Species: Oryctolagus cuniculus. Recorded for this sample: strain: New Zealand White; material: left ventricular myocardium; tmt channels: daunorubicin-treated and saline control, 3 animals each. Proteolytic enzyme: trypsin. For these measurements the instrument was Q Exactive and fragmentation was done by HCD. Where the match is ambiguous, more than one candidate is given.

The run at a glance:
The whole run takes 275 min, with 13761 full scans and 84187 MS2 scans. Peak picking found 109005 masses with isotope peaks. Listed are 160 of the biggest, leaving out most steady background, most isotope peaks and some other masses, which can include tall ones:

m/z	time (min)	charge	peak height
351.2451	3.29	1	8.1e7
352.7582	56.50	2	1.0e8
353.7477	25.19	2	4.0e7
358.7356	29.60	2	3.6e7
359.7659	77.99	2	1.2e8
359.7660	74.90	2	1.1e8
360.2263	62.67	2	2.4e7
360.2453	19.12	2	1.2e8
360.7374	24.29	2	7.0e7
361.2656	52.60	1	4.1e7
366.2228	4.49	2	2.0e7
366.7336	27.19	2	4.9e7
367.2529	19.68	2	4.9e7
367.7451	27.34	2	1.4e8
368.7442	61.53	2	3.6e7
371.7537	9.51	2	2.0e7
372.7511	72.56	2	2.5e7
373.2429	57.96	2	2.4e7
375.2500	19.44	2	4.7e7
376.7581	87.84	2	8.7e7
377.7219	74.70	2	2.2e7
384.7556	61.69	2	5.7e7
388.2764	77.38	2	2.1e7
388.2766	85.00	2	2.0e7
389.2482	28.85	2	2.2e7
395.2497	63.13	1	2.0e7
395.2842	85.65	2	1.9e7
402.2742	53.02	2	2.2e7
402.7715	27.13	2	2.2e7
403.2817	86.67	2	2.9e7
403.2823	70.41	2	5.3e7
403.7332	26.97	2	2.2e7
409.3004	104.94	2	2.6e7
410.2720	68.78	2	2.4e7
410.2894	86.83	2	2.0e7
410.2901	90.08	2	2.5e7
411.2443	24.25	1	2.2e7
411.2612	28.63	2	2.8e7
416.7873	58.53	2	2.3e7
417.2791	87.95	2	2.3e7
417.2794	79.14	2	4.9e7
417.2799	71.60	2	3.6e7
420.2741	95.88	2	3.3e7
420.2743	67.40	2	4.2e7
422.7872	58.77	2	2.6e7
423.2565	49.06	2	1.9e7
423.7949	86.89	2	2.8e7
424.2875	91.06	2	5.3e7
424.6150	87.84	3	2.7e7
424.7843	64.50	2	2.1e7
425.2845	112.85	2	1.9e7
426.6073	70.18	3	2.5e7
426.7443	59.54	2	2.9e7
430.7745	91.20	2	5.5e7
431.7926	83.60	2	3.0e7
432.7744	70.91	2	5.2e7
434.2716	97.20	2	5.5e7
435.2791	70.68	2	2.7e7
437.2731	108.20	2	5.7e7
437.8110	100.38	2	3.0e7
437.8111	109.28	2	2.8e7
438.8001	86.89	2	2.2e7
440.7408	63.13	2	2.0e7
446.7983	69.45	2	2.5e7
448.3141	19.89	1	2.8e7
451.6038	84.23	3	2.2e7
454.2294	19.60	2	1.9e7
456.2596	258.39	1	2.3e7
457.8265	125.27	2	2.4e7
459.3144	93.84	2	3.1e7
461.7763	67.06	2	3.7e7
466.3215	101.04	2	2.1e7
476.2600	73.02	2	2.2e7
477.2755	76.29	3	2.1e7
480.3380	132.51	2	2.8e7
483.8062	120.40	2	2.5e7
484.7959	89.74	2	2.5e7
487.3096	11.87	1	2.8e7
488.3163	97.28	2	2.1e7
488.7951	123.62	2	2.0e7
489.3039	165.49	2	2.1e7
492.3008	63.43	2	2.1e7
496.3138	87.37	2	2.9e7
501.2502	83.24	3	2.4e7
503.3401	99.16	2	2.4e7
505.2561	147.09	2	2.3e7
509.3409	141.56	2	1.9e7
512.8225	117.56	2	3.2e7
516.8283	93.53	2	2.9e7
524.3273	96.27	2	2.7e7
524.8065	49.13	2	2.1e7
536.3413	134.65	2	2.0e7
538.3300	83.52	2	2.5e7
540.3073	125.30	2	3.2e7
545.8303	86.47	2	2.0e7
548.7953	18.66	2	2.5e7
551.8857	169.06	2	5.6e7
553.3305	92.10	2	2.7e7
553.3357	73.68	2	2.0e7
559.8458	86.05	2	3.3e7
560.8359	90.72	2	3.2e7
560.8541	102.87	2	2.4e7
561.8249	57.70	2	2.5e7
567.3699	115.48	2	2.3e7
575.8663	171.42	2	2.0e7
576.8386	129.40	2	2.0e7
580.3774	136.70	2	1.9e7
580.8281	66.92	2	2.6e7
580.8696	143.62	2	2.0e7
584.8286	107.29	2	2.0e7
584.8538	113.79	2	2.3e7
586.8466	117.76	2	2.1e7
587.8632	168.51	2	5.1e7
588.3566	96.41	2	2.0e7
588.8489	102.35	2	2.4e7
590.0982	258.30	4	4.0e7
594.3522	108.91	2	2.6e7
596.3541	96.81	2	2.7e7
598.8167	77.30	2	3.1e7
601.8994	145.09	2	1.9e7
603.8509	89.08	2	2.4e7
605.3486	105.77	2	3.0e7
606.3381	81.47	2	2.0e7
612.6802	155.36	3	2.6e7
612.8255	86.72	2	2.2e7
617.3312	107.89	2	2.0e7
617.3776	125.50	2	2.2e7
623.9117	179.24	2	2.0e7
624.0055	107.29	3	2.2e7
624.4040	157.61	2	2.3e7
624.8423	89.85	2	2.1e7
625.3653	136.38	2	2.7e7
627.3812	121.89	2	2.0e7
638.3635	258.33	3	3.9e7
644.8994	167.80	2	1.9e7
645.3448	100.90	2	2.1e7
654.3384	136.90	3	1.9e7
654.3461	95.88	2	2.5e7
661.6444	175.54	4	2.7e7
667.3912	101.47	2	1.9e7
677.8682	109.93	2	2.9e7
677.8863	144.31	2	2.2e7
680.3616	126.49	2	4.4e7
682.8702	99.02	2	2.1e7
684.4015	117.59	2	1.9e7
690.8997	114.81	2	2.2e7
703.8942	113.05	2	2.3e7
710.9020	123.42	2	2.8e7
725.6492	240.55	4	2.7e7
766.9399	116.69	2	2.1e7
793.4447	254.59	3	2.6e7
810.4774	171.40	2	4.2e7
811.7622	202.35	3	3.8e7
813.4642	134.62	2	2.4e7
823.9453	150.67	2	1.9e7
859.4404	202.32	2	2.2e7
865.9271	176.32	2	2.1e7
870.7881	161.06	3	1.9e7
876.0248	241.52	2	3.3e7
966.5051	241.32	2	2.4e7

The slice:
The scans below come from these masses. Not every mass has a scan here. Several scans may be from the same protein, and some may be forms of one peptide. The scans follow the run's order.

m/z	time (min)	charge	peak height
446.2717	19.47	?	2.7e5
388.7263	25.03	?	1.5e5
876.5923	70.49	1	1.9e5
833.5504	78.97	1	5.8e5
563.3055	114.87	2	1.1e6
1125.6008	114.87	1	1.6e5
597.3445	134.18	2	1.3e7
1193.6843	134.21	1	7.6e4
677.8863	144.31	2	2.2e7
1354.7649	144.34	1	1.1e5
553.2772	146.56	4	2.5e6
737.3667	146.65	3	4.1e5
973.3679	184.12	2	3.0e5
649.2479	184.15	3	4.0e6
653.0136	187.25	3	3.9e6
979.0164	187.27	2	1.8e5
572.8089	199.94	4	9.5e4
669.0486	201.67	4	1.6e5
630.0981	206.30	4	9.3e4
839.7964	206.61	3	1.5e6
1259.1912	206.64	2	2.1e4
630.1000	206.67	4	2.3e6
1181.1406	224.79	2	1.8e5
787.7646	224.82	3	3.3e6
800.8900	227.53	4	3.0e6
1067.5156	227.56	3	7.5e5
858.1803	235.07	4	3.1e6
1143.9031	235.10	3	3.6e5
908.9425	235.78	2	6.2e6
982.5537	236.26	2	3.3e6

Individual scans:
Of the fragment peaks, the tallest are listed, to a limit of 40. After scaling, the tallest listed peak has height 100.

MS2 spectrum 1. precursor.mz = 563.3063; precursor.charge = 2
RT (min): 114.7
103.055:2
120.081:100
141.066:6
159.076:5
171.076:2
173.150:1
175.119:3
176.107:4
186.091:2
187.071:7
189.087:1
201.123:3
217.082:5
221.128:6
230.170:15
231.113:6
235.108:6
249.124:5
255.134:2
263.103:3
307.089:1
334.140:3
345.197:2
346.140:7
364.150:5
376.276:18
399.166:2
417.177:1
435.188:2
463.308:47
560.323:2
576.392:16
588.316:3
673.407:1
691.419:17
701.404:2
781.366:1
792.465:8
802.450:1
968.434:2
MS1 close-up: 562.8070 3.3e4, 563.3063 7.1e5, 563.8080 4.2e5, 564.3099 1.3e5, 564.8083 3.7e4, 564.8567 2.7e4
Peak assignments: 376.28: y1+, 463.31: y2+, 576.39: y3+, 691.42: y4+, 792.47: y5+, 187.07: b2+, 334.14: b3+, 435.19: b4+, 673.41: y4-H2O+, 417.18: b4-H2O+, 159.08: a2+, 189.09: int(TD-CO), 201.12: int(IS), 217.08: int(TD), 221.13: int(FT-CO), 231.11: int(FT-H2O), 235.11: int(DF-CO), 249.12: int(FT), 263.10: int(DF), 346.14: int(DFT-H2O), 364.15: int(DFT), 120.08: imm(F), 230.17: tag ion
Best hit: ADFTDISK(+229.16), very strong
Source protein: Albumin (ALB, P49065)

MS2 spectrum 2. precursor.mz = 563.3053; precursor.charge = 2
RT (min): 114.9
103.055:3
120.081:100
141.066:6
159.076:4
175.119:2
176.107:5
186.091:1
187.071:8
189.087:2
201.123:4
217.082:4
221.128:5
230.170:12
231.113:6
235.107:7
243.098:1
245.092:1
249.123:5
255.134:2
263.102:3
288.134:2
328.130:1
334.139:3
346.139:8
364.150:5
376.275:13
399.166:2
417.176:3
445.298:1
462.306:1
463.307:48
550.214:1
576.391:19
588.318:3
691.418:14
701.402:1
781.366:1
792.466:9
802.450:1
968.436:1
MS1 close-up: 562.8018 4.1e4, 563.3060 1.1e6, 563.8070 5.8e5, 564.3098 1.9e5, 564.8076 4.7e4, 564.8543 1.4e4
Same precursor as scan 1 and at about the same time. Shared peaks include that scan's b2+, b3+, y1+, y2+, y3+, y4+ and y5+.
Peak assignments: 376.28: y1+, 463.31: y2+, 576.39: y3+, 691.42: y4+, 792.47: y5+, 187.07: b2+, 334.14: b3+, 550.21: b5+, 445.30: y2-H2O+, 417.18: b4-H2O+, 159.08: a2+, 189.09: int(TD-CO), 201.12: int(IS), 217.08: int(TD), 221.13: int(FT-CO), 231.11: int(FT-H2O), 235.11: int(DF-CO), 249.12: int(FT), 263.10: int(DF), 346.14: int(DFT-H2O), 364.15: int(DFT), 120.08: imm(F), 230.17: tag ion
Best hit: ADFTDISK(+229.16), very strong
Source protein: Albumin (ALB, P49065)

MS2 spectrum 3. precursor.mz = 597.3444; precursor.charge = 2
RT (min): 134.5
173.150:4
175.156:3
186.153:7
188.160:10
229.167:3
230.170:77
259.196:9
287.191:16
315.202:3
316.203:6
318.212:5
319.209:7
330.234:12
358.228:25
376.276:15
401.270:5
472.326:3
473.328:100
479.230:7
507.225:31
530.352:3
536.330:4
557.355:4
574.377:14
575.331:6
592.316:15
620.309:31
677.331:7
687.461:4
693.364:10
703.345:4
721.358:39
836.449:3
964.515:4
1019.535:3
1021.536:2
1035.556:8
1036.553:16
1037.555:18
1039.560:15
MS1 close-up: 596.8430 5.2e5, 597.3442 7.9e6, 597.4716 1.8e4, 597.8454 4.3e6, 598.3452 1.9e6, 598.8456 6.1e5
Peak assignments: 376.28: y1+, 473.33: y2+, 574.38: y3+, 687.46: y4+, 836.45: y5+, 287.19: b1+, 358.23: b2+, 507.23: b3+, 620.31: b4+, 721.36: b5+, 557.36: y3-NH3+, 703.35: b5-H2O+, 259.20: a1+, 330.23: a2+, 479.23: a3+, 592.32: a4+, 693.36: a5+, 230.17: tag ion
Best hit: (+229.16)-GAC(+45.99)LTPK(+229.16), very strong
Source protein: Albumin (ALB, P49065)

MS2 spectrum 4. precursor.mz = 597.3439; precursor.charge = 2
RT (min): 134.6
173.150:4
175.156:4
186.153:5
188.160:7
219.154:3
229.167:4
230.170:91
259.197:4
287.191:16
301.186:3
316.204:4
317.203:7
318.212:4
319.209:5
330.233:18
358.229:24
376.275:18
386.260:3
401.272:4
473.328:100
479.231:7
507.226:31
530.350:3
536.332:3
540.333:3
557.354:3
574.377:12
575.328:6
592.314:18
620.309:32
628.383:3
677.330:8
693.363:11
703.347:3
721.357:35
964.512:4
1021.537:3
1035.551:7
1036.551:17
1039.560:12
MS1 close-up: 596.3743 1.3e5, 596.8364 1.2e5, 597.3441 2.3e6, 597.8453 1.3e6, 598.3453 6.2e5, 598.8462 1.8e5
Same precursor as scan 3 and at about the same time. The peaks in common include scan 3's b1+, b2+, b3+, b4+, b5+, y1+, y2+ and y3+.
Peak assignments: 376.28: y1+, 473.33: y2+, 574.38: y3+, 287.19: b1+, 358.23: b2+, 507.23: b3+, 620.31: b4+, 721.36: b5+, 557.35: y3-NH3+, 703.35: b5-H2O+, 259.20: a1+, 330.23: a2+, 479.23: a3+, 592.31: a4+, 693.36: a5+, 230.17: tag ion
Best hit: (+229.16)-GAC(+45.99)LTPK(+229.16), very strong
Source protein: Albumin (ALB, P49065)

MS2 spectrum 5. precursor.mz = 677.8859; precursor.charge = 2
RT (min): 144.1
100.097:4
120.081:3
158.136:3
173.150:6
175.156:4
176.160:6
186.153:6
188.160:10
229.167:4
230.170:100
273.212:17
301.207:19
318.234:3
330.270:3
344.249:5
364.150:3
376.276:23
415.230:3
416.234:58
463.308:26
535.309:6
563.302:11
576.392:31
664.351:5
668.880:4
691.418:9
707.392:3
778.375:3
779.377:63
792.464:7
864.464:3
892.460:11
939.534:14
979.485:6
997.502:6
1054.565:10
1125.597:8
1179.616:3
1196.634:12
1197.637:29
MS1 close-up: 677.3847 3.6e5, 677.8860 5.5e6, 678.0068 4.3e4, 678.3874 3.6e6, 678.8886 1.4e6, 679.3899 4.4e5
Compared with scan 1, the neutral mass is about 229.16 Da heavier. The peaks in common include that scan's y1+, y2+, y3+, y4+ and y5+. Shifted by that mass: that scan's b2+ to 416.23, b3+ to 563.30, b4+ to 664.35.
Peak assignments: 376.28: y1+, 463.31: y2+, 576.39: y3+, 691.42: y4+, 792.46: y5+, 939.53: y6+, 1054.57: y7+, 301.21: b1+, 416.23: b2+, 563.30: b3+, 664.35: b4+, 779.38: b5+, 892.46: b6+, 979.49: b7+, 273.21: a1+, 535.31: a3+, 864.46: a6+, 668.88: prec-H2O++, 364.15: int(DFT), 120.08: imm(F), 230.17: tag ion
Best hit: (+229.16)-ADFTDISK(+229.16), very strong
Source protein: Albumin (ALB, P49065)

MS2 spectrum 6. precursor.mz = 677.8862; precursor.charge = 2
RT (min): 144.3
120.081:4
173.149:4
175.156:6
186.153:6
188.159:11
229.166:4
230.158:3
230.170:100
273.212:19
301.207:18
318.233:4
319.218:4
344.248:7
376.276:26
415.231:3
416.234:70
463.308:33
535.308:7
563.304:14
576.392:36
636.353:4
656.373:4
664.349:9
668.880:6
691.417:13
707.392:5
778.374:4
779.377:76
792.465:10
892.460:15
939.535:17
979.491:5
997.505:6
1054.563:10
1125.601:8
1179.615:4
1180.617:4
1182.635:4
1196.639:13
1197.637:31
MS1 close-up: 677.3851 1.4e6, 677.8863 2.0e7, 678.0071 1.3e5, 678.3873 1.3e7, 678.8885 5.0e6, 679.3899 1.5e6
The same precursor as scan 5 and at about the same time. The peaks in common include that scan's b7+, y1+, y2+, y3+, y4+, y5+, y6+ and y7+.
Peak assignments: 376.28: y1+, 463.31: y2+, 576.39: y3+, 691.42: y4+, 792.47: y5+, 939.54: y6+, 1054.56: y7+, 301.21: b1+, 416.23: b2+, 563.30: b3+, 664.35: b4+, 779.38: b5+, 892.46: b6+, 979.49: b7+, 273.21: a1+, 535.31: a3+, 636.35: a4+, 668.88: prec-H2O++, 120.08: imm(F), 230.17: tag ion
Best hit: (+229.16)-ADFTDISK(+229.16), very strong
Source protein: Albumin (ALB, P49065)

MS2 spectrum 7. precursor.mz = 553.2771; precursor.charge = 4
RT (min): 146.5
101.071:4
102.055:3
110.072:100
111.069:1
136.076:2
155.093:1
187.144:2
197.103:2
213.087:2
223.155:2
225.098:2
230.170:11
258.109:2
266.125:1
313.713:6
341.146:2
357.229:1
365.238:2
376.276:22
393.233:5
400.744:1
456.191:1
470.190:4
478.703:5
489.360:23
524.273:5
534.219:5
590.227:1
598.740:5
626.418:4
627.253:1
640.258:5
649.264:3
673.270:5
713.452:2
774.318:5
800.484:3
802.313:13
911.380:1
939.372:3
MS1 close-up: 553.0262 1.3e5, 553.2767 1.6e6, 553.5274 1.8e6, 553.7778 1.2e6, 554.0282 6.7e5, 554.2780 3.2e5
Peak assignments: 376.28: y1+, 489.36: y2+, 626.42: y3+, 313.71: y3++, 713.45: y4+, 357.23: y4++, 800.48: y5+, 400.74: y5++, 393.23: b1+, 524.27: b2+, 673.27: b3+, 802.31: b4+, 939.37: b5+, 470.19: b5++, 534.22: b6++, 598.74: b7++, 649.26: b8++, 590.23: b7-NH3++, 640.26: b8-H2O++, 365.24: a1+, 774.32: a4+, 911.38: a5+, 197.10: int(SH-CO), 225.10: int(SH), 258.11: int(QE), 266.13: int(HQ), 101.07: imm(Q), 102.06: imm(E), 110.07: imm(H), 136.08: imm(Y), 230.17: tag ion
Best hit: (+229.16)-YMC(+45.99)EHQETISSHLK(+229.16), very strong
Source protein: Albumin (ALB, P49065)

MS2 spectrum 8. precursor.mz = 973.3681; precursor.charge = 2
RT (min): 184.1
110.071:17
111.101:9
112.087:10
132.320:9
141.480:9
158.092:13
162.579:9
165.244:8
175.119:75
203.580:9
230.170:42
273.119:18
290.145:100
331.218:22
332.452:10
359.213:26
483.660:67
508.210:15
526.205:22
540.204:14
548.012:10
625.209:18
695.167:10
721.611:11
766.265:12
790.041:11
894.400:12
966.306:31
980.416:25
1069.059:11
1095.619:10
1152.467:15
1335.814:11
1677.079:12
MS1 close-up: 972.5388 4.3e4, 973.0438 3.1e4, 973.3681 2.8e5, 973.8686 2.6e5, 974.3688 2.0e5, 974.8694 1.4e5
Peak assignments: 175.12: y1+, 290.15: y2+, 625.21: y5+, 980.42: y8+, 1152.47: y10+, 359.21: b1+, 508.21: b2+, 966.31: b6+, 540.20: b7++, 158.09: y1-NH3+, 273.12: y2-NH3+, 331.22: a1+, 110.07: imm(H), 112.09: imm(R-NH3), 230.17: tag ion
Best hit: (+229.16)-EC(+45.99)C(+45.99)HGDLLEC(+45.99)ADDR, very strong
Source protein: Albumin (ALB, P49065)

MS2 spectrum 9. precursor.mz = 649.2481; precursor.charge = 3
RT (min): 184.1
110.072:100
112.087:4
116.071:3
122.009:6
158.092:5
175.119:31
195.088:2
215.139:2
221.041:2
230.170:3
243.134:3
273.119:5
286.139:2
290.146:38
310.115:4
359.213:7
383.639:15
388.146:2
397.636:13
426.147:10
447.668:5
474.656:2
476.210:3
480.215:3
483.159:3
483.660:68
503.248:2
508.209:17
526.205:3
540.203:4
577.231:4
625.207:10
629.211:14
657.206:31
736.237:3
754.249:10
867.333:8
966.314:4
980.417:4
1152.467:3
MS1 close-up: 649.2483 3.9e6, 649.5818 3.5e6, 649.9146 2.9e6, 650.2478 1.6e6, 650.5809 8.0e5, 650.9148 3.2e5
Same neutral mass as scan 8, in a different charge state and at about the same time. Shared peaks include that scan's b2+, b6+, b7++, y1+, y2+, y5+, y8+ and y10+.
Peak assignments: 175.12: y1+, 290.15: y2+, 476.21: y4+, 625.21: y5+, 754.25: y6+, 867.33: y7+, 980.42: y8+, 1152.47: y10+, 359.21: b1+, 508.21: b2+, 657.21: b3+, 397.64: b4++, 426.15: b5++, 966.31: b6+, 483.66: b6++, 540.20: b7++, 158.09: y1-NH3+, 273.12: y2-NH3+, 388.15: y3-NH3+, 736.24: y6-H2O+, 474.66: b6-H2O++, 480.22: a2+, 629.21: a3+, 195.09: int(HG), 215.14: int(LE-CO), 221.04: int(C(+45.99)A), 243.13: int(LE), 286.14: int(GDL), 310.12: int(HGD), 110.07: imm(H), 112.09: imm(R-NH3), 230.17: tag ion
Best hit: (+229.16)-EC(+45.99)C(+45.99)HGDLLEC(+45.99)ADDR, very strong
Source protein: Albumin (ALB, P49065)

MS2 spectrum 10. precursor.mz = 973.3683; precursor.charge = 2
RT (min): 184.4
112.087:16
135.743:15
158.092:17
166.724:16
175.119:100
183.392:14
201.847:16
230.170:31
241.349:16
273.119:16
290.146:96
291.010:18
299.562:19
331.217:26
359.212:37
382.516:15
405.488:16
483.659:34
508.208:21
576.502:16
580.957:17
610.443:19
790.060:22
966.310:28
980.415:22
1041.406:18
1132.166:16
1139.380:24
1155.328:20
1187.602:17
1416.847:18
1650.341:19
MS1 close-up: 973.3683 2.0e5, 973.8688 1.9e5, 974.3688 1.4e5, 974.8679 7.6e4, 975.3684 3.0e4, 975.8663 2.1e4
Same precursor as scan 8 and at about the same time. Recurring here: scan 8's b1+, b2+, b6+, y1+, y2+ and y8+.
Peak assignments: 175.12: y1+, 290.15: y2+, 980.42: y8+, 359.21: b1+, 508.21: b2+, 966.31: b6+, 158.09: y1-NH3+, 273.12: y2-NH3+, 331.22: a1+, 112.09: imm(R-NH3), 230.17: tag ion
Best hit: (+229.16)-EC(+45.99)C(+45.99)HGDLLEC(+45.99)ADDR, strong
Source protein: Albumin (ALB, P49065)

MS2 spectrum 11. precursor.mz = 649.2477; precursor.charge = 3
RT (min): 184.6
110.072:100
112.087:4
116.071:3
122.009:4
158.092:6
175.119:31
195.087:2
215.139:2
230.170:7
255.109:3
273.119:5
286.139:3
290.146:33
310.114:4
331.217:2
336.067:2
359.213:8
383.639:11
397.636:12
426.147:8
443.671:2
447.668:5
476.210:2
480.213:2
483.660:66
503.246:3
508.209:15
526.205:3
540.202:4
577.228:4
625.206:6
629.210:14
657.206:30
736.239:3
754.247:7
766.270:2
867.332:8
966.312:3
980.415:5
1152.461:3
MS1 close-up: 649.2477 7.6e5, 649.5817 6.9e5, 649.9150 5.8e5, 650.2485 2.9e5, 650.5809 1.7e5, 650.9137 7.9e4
The same neutral mass as scan 8, in a different charge state and at about the same time. The peaks in common include that scan's b2+, b6+, b7++, y1+, y2+, y5+, y8+ and y10+.
Peak assignments: 175.12: y1+, 290.15: y2+, 476.21: y4+, 625.21: y5+, 754.25: y6+, 867.33: y7+, 980.42: y8+, 1152.46: y10+, 359.21: b1+, 508.21: b2+, 657.21: b3+, 397.64: b4++, 426.15: b5++, 966.31: b6+, 483.66: b6++, 540.20: b7++, 158.09: y1-NH3+, 273.12: y2-NH3+, 736.24: y6-H2O+, 331.22: a1+, 480.21: a2+, 629.21: a3+, 195.09: int(HG), 286.14: int(GDL), 310.11: int(HGD), 336.07: int(C(+45.99)AD), 110.07: imm(H), 112.09: imm(R-NH3), 230.17: tag ion
Best hit: (+229.16)-EC(+45.99)C(+45.99)HGDLLEC(+45.99)ADDR, very strong
Source protein: Albumin (ALB, P49065)

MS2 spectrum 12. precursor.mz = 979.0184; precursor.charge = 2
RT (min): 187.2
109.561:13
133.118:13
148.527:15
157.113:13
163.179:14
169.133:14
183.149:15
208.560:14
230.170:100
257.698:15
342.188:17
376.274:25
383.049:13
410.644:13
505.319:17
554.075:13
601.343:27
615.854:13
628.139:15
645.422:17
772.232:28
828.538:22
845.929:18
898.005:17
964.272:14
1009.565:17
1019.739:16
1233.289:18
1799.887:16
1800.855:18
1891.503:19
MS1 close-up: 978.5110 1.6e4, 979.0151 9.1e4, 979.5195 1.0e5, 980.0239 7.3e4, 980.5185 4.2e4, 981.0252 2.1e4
Peak assignments: 376.27: y1+, 505.32: y2+, 828.54: y5+, 772.23: b4+, 230.17: tag ion
Best hit: (+229.16)-EC(+45.99)C(+45.99)DK(+229.16)PILEK(+229.16), moderate; else (+229.16)-EC(+45.99)C(+45.99)DK(+229.16)PLLEK(+229.16), very weak
Leucine and isoleucine cannot be told apart here.
Source protein: Albumin (ALB, P49065)

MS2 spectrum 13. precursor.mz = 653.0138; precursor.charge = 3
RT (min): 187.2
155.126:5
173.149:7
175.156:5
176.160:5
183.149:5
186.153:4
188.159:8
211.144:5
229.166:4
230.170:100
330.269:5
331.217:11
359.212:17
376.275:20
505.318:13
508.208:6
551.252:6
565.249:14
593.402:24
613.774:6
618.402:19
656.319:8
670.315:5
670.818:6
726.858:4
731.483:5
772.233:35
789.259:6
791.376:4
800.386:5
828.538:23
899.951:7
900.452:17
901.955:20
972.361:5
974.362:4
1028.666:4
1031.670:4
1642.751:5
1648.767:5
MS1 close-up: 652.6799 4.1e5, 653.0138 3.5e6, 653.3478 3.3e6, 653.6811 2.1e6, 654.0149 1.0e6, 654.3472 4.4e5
Peak assignments: 376.28: y1+, 505.32: y2+, 618.40: y3+, 731.48: y4+, 828.54: y5+, 593.40: y6++, 359.21: b1+, 508.21: b2+, 772.23: b4+, 565.25: b5++, 613.77: b6++, 670.32: b7++, 726.86: b8++, 791.38: b9++, 331.22: a1+, 183.15: int(PI-CO), 211.14: int(PI), 230.17: tag ion, 670.82: b7++ isotope
Best hit: (+229.16)-EC(+45.99)C(+45.99)DK(+229.16)PILEK(+229.16), moderate; else (+229.16)-EC(+45.99)C(+45.99)DK(+229.16)PLLEK(+229.16), very weak
Leucine and isoleucine cannot be told apart here.
Source protein: Albumin (ALB, P49065)

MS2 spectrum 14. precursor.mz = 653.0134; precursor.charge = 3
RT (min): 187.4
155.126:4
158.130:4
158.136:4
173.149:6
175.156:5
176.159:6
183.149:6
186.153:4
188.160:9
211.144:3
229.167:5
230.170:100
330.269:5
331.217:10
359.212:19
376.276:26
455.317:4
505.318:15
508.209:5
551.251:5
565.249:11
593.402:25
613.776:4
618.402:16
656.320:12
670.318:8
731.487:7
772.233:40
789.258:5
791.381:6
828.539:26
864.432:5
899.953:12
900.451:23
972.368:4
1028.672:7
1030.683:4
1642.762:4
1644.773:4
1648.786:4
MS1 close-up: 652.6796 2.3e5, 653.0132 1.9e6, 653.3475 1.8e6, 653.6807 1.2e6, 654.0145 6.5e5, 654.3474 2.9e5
Peak assignments: 376.28: y1+, 505.32: y2+, 618.40: y3+, 731.49: y4+, 828.54: y5+, 593.40: y6++, 359.21: b1+, 508.21: b2+, 772.23: b4+, 565.25: b5++, 613.78: b6++, 670.32: b7++, 791.38: b9++, 331.22: a1+, 183.15: int(PI-CO), 211.14: int(PI), 455.32: int(K(+229.16)P), 230.17: tag ion
Best hit: (+229.16)-EC(+45.99)C(+45.99)DK(+229.16)PILEK(+229.16), moderate; else (+229.16)-EC(+45.99)C(+45.99)DK(+229.16)PLLEK(+229.16), very weak
Leucine and isoleucine cannot be told apart here.
Source protein: Albumin (ALB, P49065)

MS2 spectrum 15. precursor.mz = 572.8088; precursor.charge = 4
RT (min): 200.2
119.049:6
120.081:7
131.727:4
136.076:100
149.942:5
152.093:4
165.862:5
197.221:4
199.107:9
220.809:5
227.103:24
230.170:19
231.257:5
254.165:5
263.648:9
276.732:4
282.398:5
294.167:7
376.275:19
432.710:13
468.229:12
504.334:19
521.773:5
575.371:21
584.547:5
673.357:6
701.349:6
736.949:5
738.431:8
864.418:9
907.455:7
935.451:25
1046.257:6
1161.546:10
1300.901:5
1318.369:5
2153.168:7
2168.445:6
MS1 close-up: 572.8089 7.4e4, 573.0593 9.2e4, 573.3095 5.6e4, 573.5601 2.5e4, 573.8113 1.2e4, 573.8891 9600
Peak assignments: 376.28: y1+, 504.33: y2+, 575.37: y3+, 738.43: y4+, 294.17: b2+, 701.35: b5+, 864.42: b6+, 432.71: b6++, 935.45: b7+, 468.23: b7++, 1161.55: b9+, 673.36: a5+, 907.46: a7+, 199.11: int(PE-CO), 227.10: int(PE), 120.08: imm(F), 136.08: imm(Y), 230.17: tag ion
Best hit: RHPYFYAPELLYYAQK(+229.16), very strong
Source protein: Albumin (ALB, P49065)

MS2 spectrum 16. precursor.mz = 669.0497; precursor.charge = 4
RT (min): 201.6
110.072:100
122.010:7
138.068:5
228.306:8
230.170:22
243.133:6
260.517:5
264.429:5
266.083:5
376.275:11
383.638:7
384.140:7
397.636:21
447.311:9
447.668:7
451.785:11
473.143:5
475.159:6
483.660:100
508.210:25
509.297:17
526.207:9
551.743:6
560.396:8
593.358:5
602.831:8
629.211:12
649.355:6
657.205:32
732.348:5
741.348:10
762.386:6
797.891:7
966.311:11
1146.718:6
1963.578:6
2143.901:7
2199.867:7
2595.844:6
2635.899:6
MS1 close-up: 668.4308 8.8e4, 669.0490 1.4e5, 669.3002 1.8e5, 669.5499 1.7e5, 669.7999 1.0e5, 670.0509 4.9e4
Compared with scan 9, this peptide measures about 727.45 Da heavier. Shared peaks include that scan's b2+, b3+, b4++, b6+ and b6++.
Peak assignments: 376.28: y1+, 447.31: y2+, 560.40: y3+, 451.79: y6++, 509.30: y7++, 741.35: y11++, 797.89: y12++, 508.21: b2+, 657.21: b3+, 397.64: b4++, 966.31: b6+, 483.66: b6++, 732.35: y11-H2O++, 629.21: a3+, 243.13: int(LE), 110.07: imm(H), 230.17: tag ion
Best hit: (+229.16)-EC(+45.99)C(+45.99)HGDLLEC(+45.99)ADDRADLAK(+229.16), very strong
Source protein: Albumin (ALB, P49065)

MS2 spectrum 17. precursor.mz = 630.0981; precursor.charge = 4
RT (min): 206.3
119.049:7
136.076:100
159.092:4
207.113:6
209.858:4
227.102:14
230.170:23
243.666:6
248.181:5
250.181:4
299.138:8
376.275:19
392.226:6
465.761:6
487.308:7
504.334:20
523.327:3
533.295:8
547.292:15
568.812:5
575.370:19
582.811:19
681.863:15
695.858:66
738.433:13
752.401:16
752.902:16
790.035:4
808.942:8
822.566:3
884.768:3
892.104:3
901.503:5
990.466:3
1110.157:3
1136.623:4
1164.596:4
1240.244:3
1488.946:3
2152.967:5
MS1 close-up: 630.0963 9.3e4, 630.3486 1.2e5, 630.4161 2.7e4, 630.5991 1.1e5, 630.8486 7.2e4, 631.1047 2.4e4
Relative to scan 15, the neutral mass is about 229.16 Da heavier. The peaks in common include scan 15's y1+, y2+, y3+ and y4+. Moved by the same mass, divided by the ion's charge: that scan's b2+ to 523.33, b6++ to 547.29, b7++ to 582.81.
Peak assignments: 376.28: y1+, 504.33: y2+, 575.37: y3+, 738.43: y4+, 901.50: y5+, 523.33: b2+, 392.23: b4++, 465.76: b5++, 547.29: b6++, 582.81: b7++, 695.86: b9++, 752.40: b10++, 808.94: b11++, 487.31: y2-NH3+, 227.10: int(PE), 136.08: imm(Y), 230.17: tag ion, 752.90: b10++ isotope
Best hit: (+229.16)-RHPYFYAPELLYYAQK(+229.16), very strong
Source protein: Albumin (ALB, P49065)

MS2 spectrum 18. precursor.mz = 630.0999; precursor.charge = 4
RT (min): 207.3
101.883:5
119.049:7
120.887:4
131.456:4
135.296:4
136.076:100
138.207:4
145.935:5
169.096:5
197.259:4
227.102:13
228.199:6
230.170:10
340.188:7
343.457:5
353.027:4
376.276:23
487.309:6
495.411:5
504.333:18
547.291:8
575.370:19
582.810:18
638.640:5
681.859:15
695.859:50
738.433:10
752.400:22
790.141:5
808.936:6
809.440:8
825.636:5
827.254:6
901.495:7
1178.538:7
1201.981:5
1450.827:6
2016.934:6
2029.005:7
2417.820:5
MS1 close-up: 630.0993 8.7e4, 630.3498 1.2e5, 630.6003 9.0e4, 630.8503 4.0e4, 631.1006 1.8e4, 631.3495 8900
Same precursor as scan 17. Shared peaks include that scan's b9++, b10++, b11++, y1+, y2+, y3+, y4+ and y5+.
Peak assignments: 376.28: y1+, 504.33: y2+, 575.37: y3+, 738.43: y4+, 901.50: y5+, 547.29: b6++, 582.81: b7++, 695.86: b9++, 752.40: b10++, 808.94: b11++, 487.31: y2-NH3+, 169.10: int(AP), 227.10: int(PE), 340.19: int(PEL), 136.08: imm(Y), 230.17: tag ion, 809.44: b11++ isotope
Best hit: (+229.16)-RHPYFYAPELLYYAQK(+229.16), very strong
Source protein: Albumin (ALB, P49065)

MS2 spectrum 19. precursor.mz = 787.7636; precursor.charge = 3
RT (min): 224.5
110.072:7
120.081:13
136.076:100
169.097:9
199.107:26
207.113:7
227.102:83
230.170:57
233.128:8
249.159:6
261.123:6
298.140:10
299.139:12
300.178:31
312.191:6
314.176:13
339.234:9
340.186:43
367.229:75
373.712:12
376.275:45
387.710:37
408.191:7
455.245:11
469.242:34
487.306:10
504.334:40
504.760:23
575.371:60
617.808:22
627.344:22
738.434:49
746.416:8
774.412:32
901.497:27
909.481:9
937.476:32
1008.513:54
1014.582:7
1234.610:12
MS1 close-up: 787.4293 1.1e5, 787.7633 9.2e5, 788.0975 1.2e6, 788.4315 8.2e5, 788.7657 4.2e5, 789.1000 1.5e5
Relative to scan 15, this peptide measures about 73.06 Da heavier. Shared peaks include that scan's y1+, y2+, y3+ and y4+. Moved by the same mass, divided by the ion's charge: scan 15's b2+ to 367.23 (b1+ here), b5+ to 774.41 (b4+ here), b6+ to 937.48 (b5+ here), b6++ to 469.24 (b5++ here), b7+ to 1008.51 (b6+ here).
Peak assignments: 376.28: y1+, 504.33: y2+, 575.37: y3+, 738.43: y4+, 901.50: y5+, 1014.58: y6+, 367.23: b1+, 627.34: b3+, 314.18: b3++, 774.41: b4+, 387.71: b4++, 937.48: b5+, 469.24: b5++, 1008.51: b6+, 504.76: b6++, 1234.61: b8+, 617.81: b8++, 487.31: y2-NH3+, 339.23: a1+, 746.42: a4+, 909.48: a5+, 169.10: int(AP), 199.11: int(PE-CO), 227.10: int(PE), 233.13: int(PY-CO), 261.12: int(PY), 298.14: int(APE), 340.19: int(PEL), 408.19: int(PYF), 110.07: imm(H), 120.08: imm(F), 136.08: imm(Y), 230.17: tag ion
Best hit: (+229.16)-HPYFYAPELLYYAQK(+229.16), very strong
Source protein: Albumin (ALB, P49065)

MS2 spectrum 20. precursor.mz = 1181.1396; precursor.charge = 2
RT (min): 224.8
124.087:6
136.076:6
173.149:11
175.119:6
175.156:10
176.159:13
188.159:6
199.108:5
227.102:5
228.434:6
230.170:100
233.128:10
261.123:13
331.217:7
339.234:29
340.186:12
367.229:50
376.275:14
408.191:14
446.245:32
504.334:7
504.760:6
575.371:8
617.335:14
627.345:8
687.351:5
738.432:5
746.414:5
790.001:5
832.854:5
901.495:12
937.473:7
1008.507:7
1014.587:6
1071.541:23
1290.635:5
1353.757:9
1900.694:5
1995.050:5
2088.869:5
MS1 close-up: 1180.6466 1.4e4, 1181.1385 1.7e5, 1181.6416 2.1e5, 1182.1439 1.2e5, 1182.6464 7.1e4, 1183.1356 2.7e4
The same neutral mass as scan 19, at another charge and at about the same time. Shared peaks include scan 19's b5+, b6+, y1+, y2+, y3+, y4+, y5+ and y6+.
Peak assignments: 376.28: y1+, 504.33: y2+, 575.37: y3+, 738.43: y4+, 901.50: y5+, 1014.59: y6+, 1353.76: y9+, 1995.05: y14+, 367.23: b1+, 627.35: b3+, 937.47: b5+, 1008.51: b6+, 339.23: a1+, 340.19: int(PEL), 408.19: int(PYF), 136.08: imm(Y), 230.17: tag ion
Best hit: (+229.16)-HPYFYAPELLYYAQK(+229.16), very strong
Source protein: Albumin (ALB, P49065)

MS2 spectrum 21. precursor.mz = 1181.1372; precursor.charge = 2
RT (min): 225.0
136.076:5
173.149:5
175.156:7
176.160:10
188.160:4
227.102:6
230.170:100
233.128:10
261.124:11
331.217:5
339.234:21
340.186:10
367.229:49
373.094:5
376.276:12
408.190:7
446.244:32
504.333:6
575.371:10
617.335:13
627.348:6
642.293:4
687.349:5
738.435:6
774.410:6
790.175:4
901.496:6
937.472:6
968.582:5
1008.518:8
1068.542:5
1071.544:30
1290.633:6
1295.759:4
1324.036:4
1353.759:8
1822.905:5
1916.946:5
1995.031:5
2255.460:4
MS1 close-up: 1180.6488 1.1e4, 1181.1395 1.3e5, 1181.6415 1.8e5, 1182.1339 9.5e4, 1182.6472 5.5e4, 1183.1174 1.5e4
Same precursor as scan 20 and at about the same time. Recurring here: scan 20's b6+, y1+, y2+, y3+, y4+, y5+, y9+ and y14+.
Peak assignments: 376.28: y1+, 504.33: y2+, 575.37: y3+, 738.44: y4+, 901.50: y5+, 1353.76: y9+, 1995.03: y14+, 367.23: b1+, 627.35: b3+, 774.41: b4+, 937.47: b5+, 1008.52: b6+, 339.23: a1+, 340.19: int(PEL), 408.19: int(PYF), 642.29: int(PYFYA), 136.08: imm(Y), 230.17: tag ion
Best hit: (+229.16)-HPYFYAPELLYYAQK(+229.16), very strong
Source protein: Albumin (ALB, P49065)

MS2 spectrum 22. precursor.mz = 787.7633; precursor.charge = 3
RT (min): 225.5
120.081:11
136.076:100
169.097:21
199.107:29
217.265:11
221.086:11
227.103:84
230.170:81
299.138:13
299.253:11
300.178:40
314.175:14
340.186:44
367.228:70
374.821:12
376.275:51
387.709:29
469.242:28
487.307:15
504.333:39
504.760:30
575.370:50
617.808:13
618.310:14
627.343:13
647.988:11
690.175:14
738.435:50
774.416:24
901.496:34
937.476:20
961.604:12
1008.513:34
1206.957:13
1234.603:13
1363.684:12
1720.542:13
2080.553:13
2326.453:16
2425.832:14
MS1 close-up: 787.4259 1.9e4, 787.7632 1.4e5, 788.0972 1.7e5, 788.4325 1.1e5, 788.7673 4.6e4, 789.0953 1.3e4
Same precursor as scan 19. Recurring here: that scan's b6++, b8+, b8++, y1+, y2+, y3+, y4+ and y5+.
Peak assignments: 376.28: y1+, 504.33: y2+, 575.37: y3+, 738.44: y4+, 901.50: y5+, 367.23: b1+, 627.34: b3+, 314.18: b3++, 774.42: b4+, 387.71: b4++, 937.48: b5+, 469.24: b5++, 1008.51: b6+, 504.76: b6++, 1234.60: b8+, 617.81: b8++, 487.31: y2-NH3+, 169.10: int(AP), 199.11: int(PE-CO), 227.10: int(PE), 340.19: int(PEL), 120.08: imm(F), 136.08: imm(Y), 230.17: tag ion, 618.31: b8++ isotope
Best hit: (+229.16)-HPYFYAPELLYYAQK(+229.16), very strong
Source protein: Albumin (ALB, P49065)

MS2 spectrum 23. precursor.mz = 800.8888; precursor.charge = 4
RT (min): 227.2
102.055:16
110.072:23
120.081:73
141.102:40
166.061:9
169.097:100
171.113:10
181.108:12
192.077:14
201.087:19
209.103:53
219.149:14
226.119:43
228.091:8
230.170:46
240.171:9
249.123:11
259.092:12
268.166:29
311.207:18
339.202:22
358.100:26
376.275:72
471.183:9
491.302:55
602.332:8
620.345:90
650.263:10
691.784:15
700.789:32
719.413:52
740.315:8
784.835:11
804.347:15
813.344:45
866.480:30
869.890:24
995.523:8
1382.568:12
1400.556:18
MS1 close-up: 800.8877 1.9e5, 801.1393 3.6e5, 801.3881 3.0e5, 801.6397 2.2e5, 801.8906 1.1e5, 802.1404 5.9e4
Peak assignments: 376.28: y1+, 491.30: y2+, 620.35: y3+, 719.41: y4+, 866.48: y5+, 995.52: y6+, 209.10: b2+, 358.10: b3+, 471.18: b4+, 804.35: b7+, 650.26: b11++, 700.79: b12++, 784.84: b14++, 813.34: b15++, 869.89: b16++, 602.33: y3-H2O+, 1382.57: b12-H2O+, 691.78: b12-H2O++, 740.32: b13-H2O++, 181.11: a2+, 141.10: int(PA-CO), 169.10: int(PA), 171.11: int(GL), 201.09: int(AE), 226.12: int(PAG), 259.09: int(EE), 268.17: int(GLP), 339.20: int(PAGL), 102.06: imm(E), 110.07: imm(H), 120.08: imm(F), 230.17: tag ion
Best hit: AHC(+45.99)IYGLHNDETPAGLPAVAEEFVEDK(+229.16), very strong
Source protein: Albumin (ALB, P49065)

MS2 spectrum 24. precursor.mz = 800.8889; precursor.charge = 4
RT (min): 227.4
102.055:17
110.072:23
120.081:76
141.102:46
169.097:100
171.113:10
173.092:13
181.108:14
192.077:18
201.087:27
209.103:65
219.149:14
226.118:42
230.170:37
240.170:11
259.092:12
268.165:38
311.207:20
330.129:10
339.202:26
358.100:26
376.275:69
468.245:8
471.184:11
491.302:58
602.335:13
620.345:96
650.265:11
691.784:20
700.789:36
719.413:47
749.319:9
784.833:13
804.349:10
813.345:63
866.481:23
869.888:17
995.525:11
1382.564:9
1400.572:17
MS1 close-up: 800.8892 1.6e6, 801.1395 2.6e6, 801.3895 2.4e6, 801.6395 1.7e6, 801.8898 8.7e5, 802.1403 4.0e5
Same precursor as scan 23 and at about the same time. Shared peaks include scan 23's b15++, b16++, y1+, y2+, y3+, y4+, y5+ and y6+.
Peak assignments: 376.28: y1+, 491.30: y2+, 620.35: y3+, 719.41: y4+, 866.48: y5+, 995.53: y6+, 209.10: b2+, 358.10: b3+, 471.18: b4+, 804.35: b7+, 650.27: b11++, 1400.57: b12+, 700.79: b12++, 749.32: b13++, 784.83: b14++, 813.35: b15++, 869.89: b16++, 602.34: y3-H2O+, 1382.56: b12-H2O+, 691.78: b12-H2O++, 181.11: a2+, 141.10: int(PA-CO), 169.10: int(PA), 171.11: int(GL), 173.09: int(AE-CO), 201.09: int(AE), 226.12: int(PAG), 259.09: int(EE), 268.17: int(GLP), 330.13: int(AEE), 339.20: int(PAGL), 468.25: int(PAVAE), 102.06: imm(E), 110.07: imm(H), 120.08: imm(F), 230.17: tag ion
Best hit: AHC(+45.99)IYGLHNDETPAGLPAVAEEFVEDK(+229.16), very strong
Source protein: Albumin (ALB, P49065)

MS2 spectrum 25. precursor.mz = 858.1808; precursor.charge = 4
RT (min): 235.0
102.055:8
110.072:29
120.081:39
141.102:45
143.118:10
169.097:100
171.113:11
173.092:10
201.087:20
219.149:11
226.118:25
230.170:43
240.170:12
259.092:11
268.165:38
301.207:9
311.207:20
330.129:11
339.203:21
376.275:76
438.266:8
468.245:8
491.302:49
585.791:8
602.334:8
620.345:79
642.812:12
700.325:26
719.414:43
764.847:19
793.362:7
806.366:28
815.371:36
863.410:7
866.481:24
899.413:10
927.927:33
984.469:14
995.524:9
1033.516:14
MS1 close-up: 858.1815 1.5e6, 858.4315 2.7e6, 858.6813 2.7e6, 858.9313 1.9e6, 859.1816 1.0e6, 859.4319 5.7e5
Compared with scan 24, the neutral mass is about 229.17 Da heavier. Recurring here: scan 24's y1+, y2+, y3+, y4+, y5+ and y6+. Moved by the same mass, divided by the ion's charge: that scan's b2+ to 438.27, b7+ to 1033.52, b11++ to 764.85, b12++ to 815.37, b14++ to 899.41.
Peak assignments: 376.28: y1+, 491.30: y2+, 620.35: y3+, 719.41: y4+, 866.48: y5+, 995.52: y6+, 301.21: b1+, 438.27: b2+, 863.41: b5+, 1033.52: b7+, 585.79: b8++, 642.81: b9++, 700.33: b10++, 764.85: b11++, 815.37: b12++, 899.41: b14++, 927.93: b15++, 984.47: b16++, 602.33: y3-H2O+, 806.37: b12-H2O++, 141.10: int(PA-CO), 143.12: int(GL-CO), 169.10: int(PA), 171.11: int(GL), 173.09: int(AE-CO), 201.09: int(AE), 226.12: int(PAG), 259.09: int(EE), 268.17: int(GLP), 330.13: int(AEE), 339.20: int(PAGL), 468.25: int(PAVAE), 102.06: imm(E), 110.07: imm(H), 120.08: imm(F), 230.17: tag ion
Best hit: (+229.16)-AHC(+45.99)IYGLHNDETPAGLPAVAEEFVEDK(+229.16), very strong
Source protein: Albumin (ALB, P49065)

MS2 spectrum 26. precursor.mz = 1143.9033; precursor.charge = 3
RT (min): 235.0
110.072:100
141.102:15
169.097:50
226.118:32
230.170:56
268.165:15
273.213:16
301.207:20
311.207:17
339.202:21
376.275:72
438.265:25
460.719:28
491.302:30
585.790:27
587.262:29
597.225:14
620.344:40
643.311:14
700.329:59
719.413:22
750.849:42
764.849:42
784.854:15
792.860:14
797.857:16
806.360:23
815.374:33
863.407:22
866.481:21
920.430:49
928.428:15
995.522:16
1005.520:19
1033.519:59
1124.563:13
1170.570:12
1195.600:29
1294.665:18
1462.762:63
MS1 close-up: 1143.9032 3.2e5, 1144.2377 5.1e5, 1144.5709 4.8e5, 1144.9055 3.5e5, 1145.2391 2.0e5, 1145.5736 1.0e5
Same neutral mass as scan 25, at another charge and at about the same time. The peaks in common include scan 25's b11++, b12++, y1+, y2+, y3+, y4+, y5+ and y6+.
Peak assignments: 376.28: y1+, 491.30: y2+, 620.34: y3+, 719.41: y4+, 866.48: y5+, 995.52: y6+, 1124.56: y7+, 1195.60: y8+, 1294.67: y9+, 1462.76: y11+, 301.21: b1+, 438.27: b2+, 587.26: b3+, 863.41: b5+, 920.43: b6+, 460.72: b6++, 1033.52: b7+, 1170.57: b8+, 585.79: b8++, 700.33: b10++, 764.85: b11++, 815.37: b12++, 806.36: b12-H2O++, 273.21: a1+, 1005.52: a7+, 141.10: int(PA-CO), 169.10: int(PA), 226.12: int(PAG), 268.17: int(GLP), 339.20: int(PAGL), 110.07: imm(H), 230.17: tag ion
Best hit: (+229.16)-AHC(+45.99)IYGLHNDETPAGLPAVAEEFVEDK(+229.16), very strong
Source protein: Albumin (ALB, P49065)

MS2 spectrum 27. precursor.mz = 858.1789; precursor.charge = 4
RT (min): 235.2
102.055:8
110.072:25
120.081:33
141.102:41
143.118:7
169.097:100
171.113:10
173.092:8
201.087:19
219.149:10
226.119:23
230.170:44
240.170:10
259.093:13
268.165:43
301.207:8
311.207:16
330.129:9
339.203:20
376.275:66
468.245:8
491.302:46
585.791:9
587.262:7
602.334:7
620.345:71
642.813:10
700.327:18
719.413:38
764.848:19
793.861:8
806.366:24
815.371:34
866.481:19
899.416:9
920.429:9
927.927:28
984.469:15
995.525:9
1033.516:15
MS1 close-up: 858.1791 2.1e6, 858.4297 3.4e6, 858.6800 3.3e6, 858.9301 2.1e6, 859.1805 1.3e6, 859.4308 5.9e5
The same neutral mass as scan 26, in a different charge state and at about the same time. Shared peaks include scan 26's b11++, b12++, y1+, y2+, y3+, y4+, y5+ and y6+.
Peak assignments: 376.28: y1+, 491.30: y2+, 620.35: y3+, 719.41: y4+, 866.48: y5+, 995.53: y6+, 301.21: b1+, 587.26: b3+, 920.43: b6+, 1033.52: b7+, 585.79: b8++, 642.81: b9++, 700.33: b10++, 764.85: b11++, 815.37: b12++, 899.42: b14++, 927.93: b15++, 984.47: b16++, 602.33: y3-H2O+, 806.37: b12-H2O++, 141.10: int(PA-CO), 143.12: int(GL-CO), 169.10: int(PA), 171.11: int(GL), 173.09: int(AE-CO), 201.09: int(AE), 226.12: int(PAG), 259.09: int(EE), 268.17: int(GLP), 330.13: int(AEE), 339.20: int(PAGL), 468.25: int(PAVAE), 102.06: imm(E), 110.07: imm(H), 120.08: imm(F), 230.17: tag ion
Best hit: (+229.16)-AHC(+45.99)IYGLHNDETPAGLPAVAEEFVEDK(+229.16), very strong
Source protein: Albumin (ALB, P49065)

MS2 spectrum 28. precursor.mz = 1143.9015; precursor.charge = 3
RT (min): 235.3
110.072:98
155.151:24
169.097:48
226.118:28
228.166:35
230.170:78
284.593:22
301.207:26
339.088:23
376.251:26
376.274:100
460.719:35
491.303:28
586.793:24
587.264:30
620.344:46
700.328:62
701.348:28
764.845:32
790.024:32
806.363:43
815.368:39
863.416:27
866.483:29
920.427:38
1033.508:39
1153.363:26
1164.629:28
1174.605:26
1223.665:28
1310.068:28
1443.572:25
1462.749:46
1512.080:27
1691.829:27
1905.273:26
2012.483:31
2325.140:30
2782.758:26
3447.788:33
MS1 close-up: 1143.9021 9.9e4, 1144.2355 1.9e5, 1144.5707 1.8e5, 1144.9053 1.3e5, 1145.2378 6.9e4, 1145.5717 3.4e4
Same neutral mass as scan 27, at another charge and at about the same time. Recurring here: scan 27's b7+, b10++, b11++, b12++, y1+, y2+, y3+ and y5+.
Peak assignments: 376.27: y1+, 491.30: y2+, 620.34: y3+, 866.48: y5+, 1462.75: y11+, 301.21: b1+, 587.26: b3+, 863.42: b5+, 920.43: b6+, 460.72: b6++, 1033.51: b7+, 700.33: b10++, 764.85: b11++, 815.37: b12++, 806.36: b12-H2O++, 169.10: int(PA), 226.12: int(PAG), 110.07: imm(H), 230.17: tag ion
Best hit: (+229.16)-AHC(+45.99)IYGLHNDETPAGLPAVAEEFVEDK(+229.16), very strong
Source protein: Albumin (ALB, P49065)

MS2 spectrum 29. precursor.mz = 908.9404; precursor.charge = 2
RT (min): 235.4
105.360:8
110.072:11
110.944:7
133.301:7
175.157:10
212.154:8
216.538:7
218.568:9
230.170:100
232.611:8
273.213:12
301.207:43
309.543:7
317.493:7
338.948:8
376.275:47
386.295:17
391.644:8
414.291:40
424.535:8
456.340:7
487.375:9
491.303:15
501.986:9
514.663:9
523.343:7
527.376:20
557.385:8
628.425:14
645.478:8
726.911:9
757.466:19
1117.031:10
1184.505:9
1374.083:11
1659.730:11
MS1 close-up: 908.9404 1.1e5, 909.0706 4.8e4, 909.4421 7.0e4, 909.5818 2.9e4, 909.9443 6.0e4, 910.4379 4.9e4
Peak assignments: 376.28: y1+, 491.30: y2+, 301.21: b1+, 414.29: b2+, 527.38: b3+, 628.43: b4+, 757.47: b5+, 1184.51: b8+, 273.21: a1+, 386.30: a2+, 230.17: tag ion
Best hit: (+229.16)-AILTEC(+45.99)C(+45.99)EAADK(+229.16), very strong
Source protein: Albumin (ALB, P49065)

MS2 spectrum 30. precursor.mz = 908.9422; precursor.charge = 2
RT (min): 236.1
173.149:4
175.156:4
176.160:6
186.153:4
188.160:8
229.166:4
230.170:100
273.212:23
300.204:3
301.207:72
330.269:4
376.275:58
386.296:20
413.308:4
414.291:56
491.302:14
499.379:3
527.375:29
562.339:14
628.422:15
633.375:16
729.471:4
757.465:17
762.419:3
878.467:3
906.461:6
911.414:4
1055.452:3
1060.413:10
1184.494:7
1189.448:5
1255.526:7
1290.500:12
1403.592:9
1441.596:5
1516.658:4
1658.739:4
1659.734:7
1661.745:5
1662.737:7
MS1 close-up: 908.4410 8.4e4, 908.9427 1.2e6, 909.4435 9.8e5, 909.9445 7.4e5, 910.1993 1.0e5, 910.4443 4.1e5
Same precursor as scan 29. The peaks in common include that scan's b1+, b2+, b3+, b4+, b5+, b8+, y1+ and y2+.
Peak assignments: 376.28: y1+, 491.30: y2+, 562.34: y3+, 633.38: y4+, 762.42: y5+, 911.41: y6+, 1060.41: y7+, 1189.45: y8+, 1290.50: y9+, 1403.59: y10+, 1516.66: y11+, 301.21: b1+, 414.29: b2+, 527.38: b3+, 628.42: b4+, 757.47: b5+, 906.46: b6+, 1055.45: b7+, 1184.49: b8+, 1255.53: b9+, 1441.60: b11+, 273.21: a1+, 386.30: a2+, 499.38: a3+, 729.47: a5+, 878.47: a6+, 230.17: tag ion
Best hit: (+229.16)-AILTEC(+45.99)C(+45.99)EAADK(+229.16), very strong
Source protein: Albumin (ALB, P49065)

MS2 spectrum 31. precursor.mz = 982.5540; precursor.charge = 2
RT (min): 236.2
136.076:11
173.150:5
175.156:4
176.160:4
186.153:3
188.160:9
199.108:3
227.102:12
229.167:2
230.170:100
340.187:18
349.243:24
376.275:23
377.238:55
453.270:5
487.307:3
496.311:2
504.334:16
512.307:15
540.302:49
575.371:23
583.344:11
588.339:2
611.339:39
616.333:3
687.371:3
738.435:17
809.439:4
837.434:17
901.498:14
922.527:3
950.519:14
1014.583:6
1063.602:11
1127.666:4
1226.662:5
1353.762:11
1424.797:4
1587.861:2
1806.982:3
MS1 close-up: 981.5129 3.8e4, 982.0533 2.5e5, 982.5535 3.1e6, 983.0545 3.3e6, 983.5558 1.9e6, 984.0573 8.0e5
Relative to scan 15, this peptide measures about 324.11 Da lighter. Recurring here: scan 15's y1+, y2+, y3+ and y4+. Moved by the same mass: scan 15's b5+ to 377.24 (b1+ here), b6+ to 540.30 (b2+ here), b7+ to 611.34 (b3+ here), b9+ to 837.43 (b5+ here).
Peak assignments: 376.28: y1+, 504.33: y2+, 575.37: y3+, 738.44: y4+, 901.50: y5+, 1014.58: y6+, 1127.67: y7+, 1353.76: y9+, 1424.80: y10+, 1587.86: y11+, 377.24: b1+, 540.30: b2+, 611.34: b3+, 837.43: b5+, 950.52: b6+, 1063.60: b7+, 1226.66: b8+, 487.31: y2-NH3+, 349.24: a1+, 512.31: a2+, 583.34: a3+, 809.44: a5+, 922.53: a6+, 199.11: int(PE-CO), 227.10: int(PE), 340.19: int(PEL), 453.27: int(PELL), 616.33: int(PELLY), 136.08: imm(Y), 230.17: tag ion
Best hit: (+229.16)-FYAPELLYYAQK(+229.16), very strong
Source protein: Albumin (ALB, P49065)

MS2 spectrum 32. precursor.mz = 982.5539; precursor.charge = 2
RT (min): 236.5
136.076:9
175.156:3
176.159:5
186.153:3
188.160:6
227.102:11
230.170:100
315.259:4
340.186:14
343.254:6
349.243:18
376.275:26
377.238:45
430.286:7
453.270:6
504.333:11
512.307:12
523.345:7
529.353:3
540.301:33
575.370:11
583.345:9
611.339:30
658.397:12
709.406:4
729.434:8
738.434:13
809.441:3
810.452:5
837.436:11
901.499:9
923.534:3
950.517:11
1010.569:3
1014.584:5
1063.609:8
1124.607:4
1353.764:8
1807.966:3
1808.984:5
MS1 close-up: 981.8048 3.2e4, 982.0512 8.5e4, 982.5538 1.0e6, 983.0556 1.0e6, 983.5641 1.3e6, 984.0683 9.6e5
Same precursor as scan 31 and at about the same time. The peaks in common include scan 31's b7+, y1+, y2+, y3+, y4+, y5+, y6+ and y9+.
Peak assignments: 376.28: y1+, 504.33: y2+, 575.37: y3+, 738.43: y4+, 901.50: y5+, 1014.58: y6+, 1353.76: y9+, 377.24: b1+, 540.30: b2+, 611.34: b3+, 837.44: b5+, 950.52: b6+, 1063.61: b7+, 349.24: a1+, 512.31: a2+, 583.35: a3+, 809.44: a5+, 227.10: int(PE), 340.19: int(PEL), 453.27: int(PELL), 136.08: imm(Y), 230.17: tag ion
Best hit: (+229.16)-FYAPELLYYAQK(+229.16), very strong
Source protein: Albumin (ALB, P49065)

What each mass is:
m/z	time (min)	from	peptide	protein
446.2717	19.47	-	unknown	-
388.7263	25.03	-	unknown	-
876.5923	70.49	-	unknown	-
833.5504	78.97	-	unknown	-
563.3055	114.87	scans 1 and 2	ADFTDISK(+229.16)	ALB
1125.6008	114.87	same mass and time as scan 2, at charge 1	ADFTDISK(+229.16)	ALB
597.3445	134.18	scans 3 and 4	(+229.16)-GAC(+45.99)LTPK(+229.16)	ALB
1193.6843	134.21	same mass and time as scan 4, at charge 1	(+229.16)-GAC(+45.99)LTPK(+229.16)	ALB
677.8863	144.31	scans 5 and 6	(+229.16)-ADFTDISK(+229.16)	ALB
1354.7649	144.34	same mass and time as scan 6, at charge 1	(+229.16)-ADFTDISK(+229.16)	ALB
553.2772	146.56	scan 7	(+229.16)-YMC(+45.99)EHQETISSHLK(+229.16)	ALB
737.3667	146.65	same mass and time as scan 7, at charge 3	(+229.16)-YMC(+45.99)EHQETISSHLK(+229.16)	ALB
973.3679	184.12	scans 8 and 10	(+229.16)-EC(+45.99)C(+45.99)HGDLLEC(+45.99)ADDR	ALB
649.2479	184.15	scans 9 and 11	(+229.16)-EC(+45.99)C(+45.99)HGDLLEC(+45.99)ADDR	ALB
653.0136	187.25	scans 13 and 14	(+229.16)-EC(+45.99)C(+45.99)DK(+229.16)PILEK(+229.16) (I or L uncertain)	ALB
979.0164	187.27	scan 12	(+229.16)-EC(+45.99)C(+45.99)DK(+229.16)PILEK(+229.16) (I or L uncertain)	ALB
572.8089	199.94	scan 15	RHPYFYAPELLYYAQK(+229.16)	ALB
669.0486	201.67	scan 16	(+229.16)-EC(+45.99)C(+45.99)HGDLLEC(+45.99)ADDRADLAK(+229.16)	ALB
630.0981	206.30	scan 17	(+229.16)-RHPYFYAPELLYYAQK(+229.16)	ALB
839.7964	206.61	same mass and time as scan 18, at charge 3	(+229.16)-RHPYFYAPELLYYAQK(+229.16)	ALB
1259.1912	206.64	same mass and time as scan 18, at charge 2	(+229.16)-RHPYFYAPELLYYAQK(+229.16)	ALB
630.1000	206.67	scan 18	(+229.16)-RHPYFYAPELLYYAQK(+229.16)	ALB
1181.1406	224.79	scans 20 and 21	(+229.16)-HPYFYAPELLYYAQK(+229.16)	ALB
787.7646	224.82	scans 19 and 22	(+229.16)-HPYFYAPELLYYAQK(+229.16)	ALB
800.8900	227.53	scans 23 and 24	AHC(+45.99)IYGLHNDETPAGLPAVAEEFVEDK(+229.16)	ALB
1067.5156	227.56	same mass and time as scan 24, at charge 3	AHC(+45.99)IYGLHNDETPAGLPAVAEEFVEDK(+229.16)	ALB
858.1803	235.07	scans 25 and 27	(+229.16)-AHC(+45.99)IYGLHNDETPAGLPAVAEEFVEDK(+229.16)	ALB
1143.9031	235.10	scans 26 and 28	(+229.16)-AHC(+45.99)IYGLHNDETPAGLPAVAEEFVEDK(+229.16)	ALB
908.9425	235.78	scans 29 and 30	(+229.16)-AILTEC(+45.99)C(+45.99)EAADK(+229.16)	ALB
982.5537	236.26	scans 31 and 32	(+229.16)-FYAPELLYYAQK(+229.16)	ALB

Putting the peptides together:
- Scans 1, 2, 3, 4, 5, 6, 7, 8, 9, 10, 11, 12, 13, 14, 15, 16, 17, 18, 19, 20, 21, 22, 23, 24, 25, 26, 27, 28, 29, 30, 31 and 32: 11 peptides of Albumin (ALB, P49065). These scans cover residues 169-184, 187-205, 250-257 and 268-337 of its 608 residues.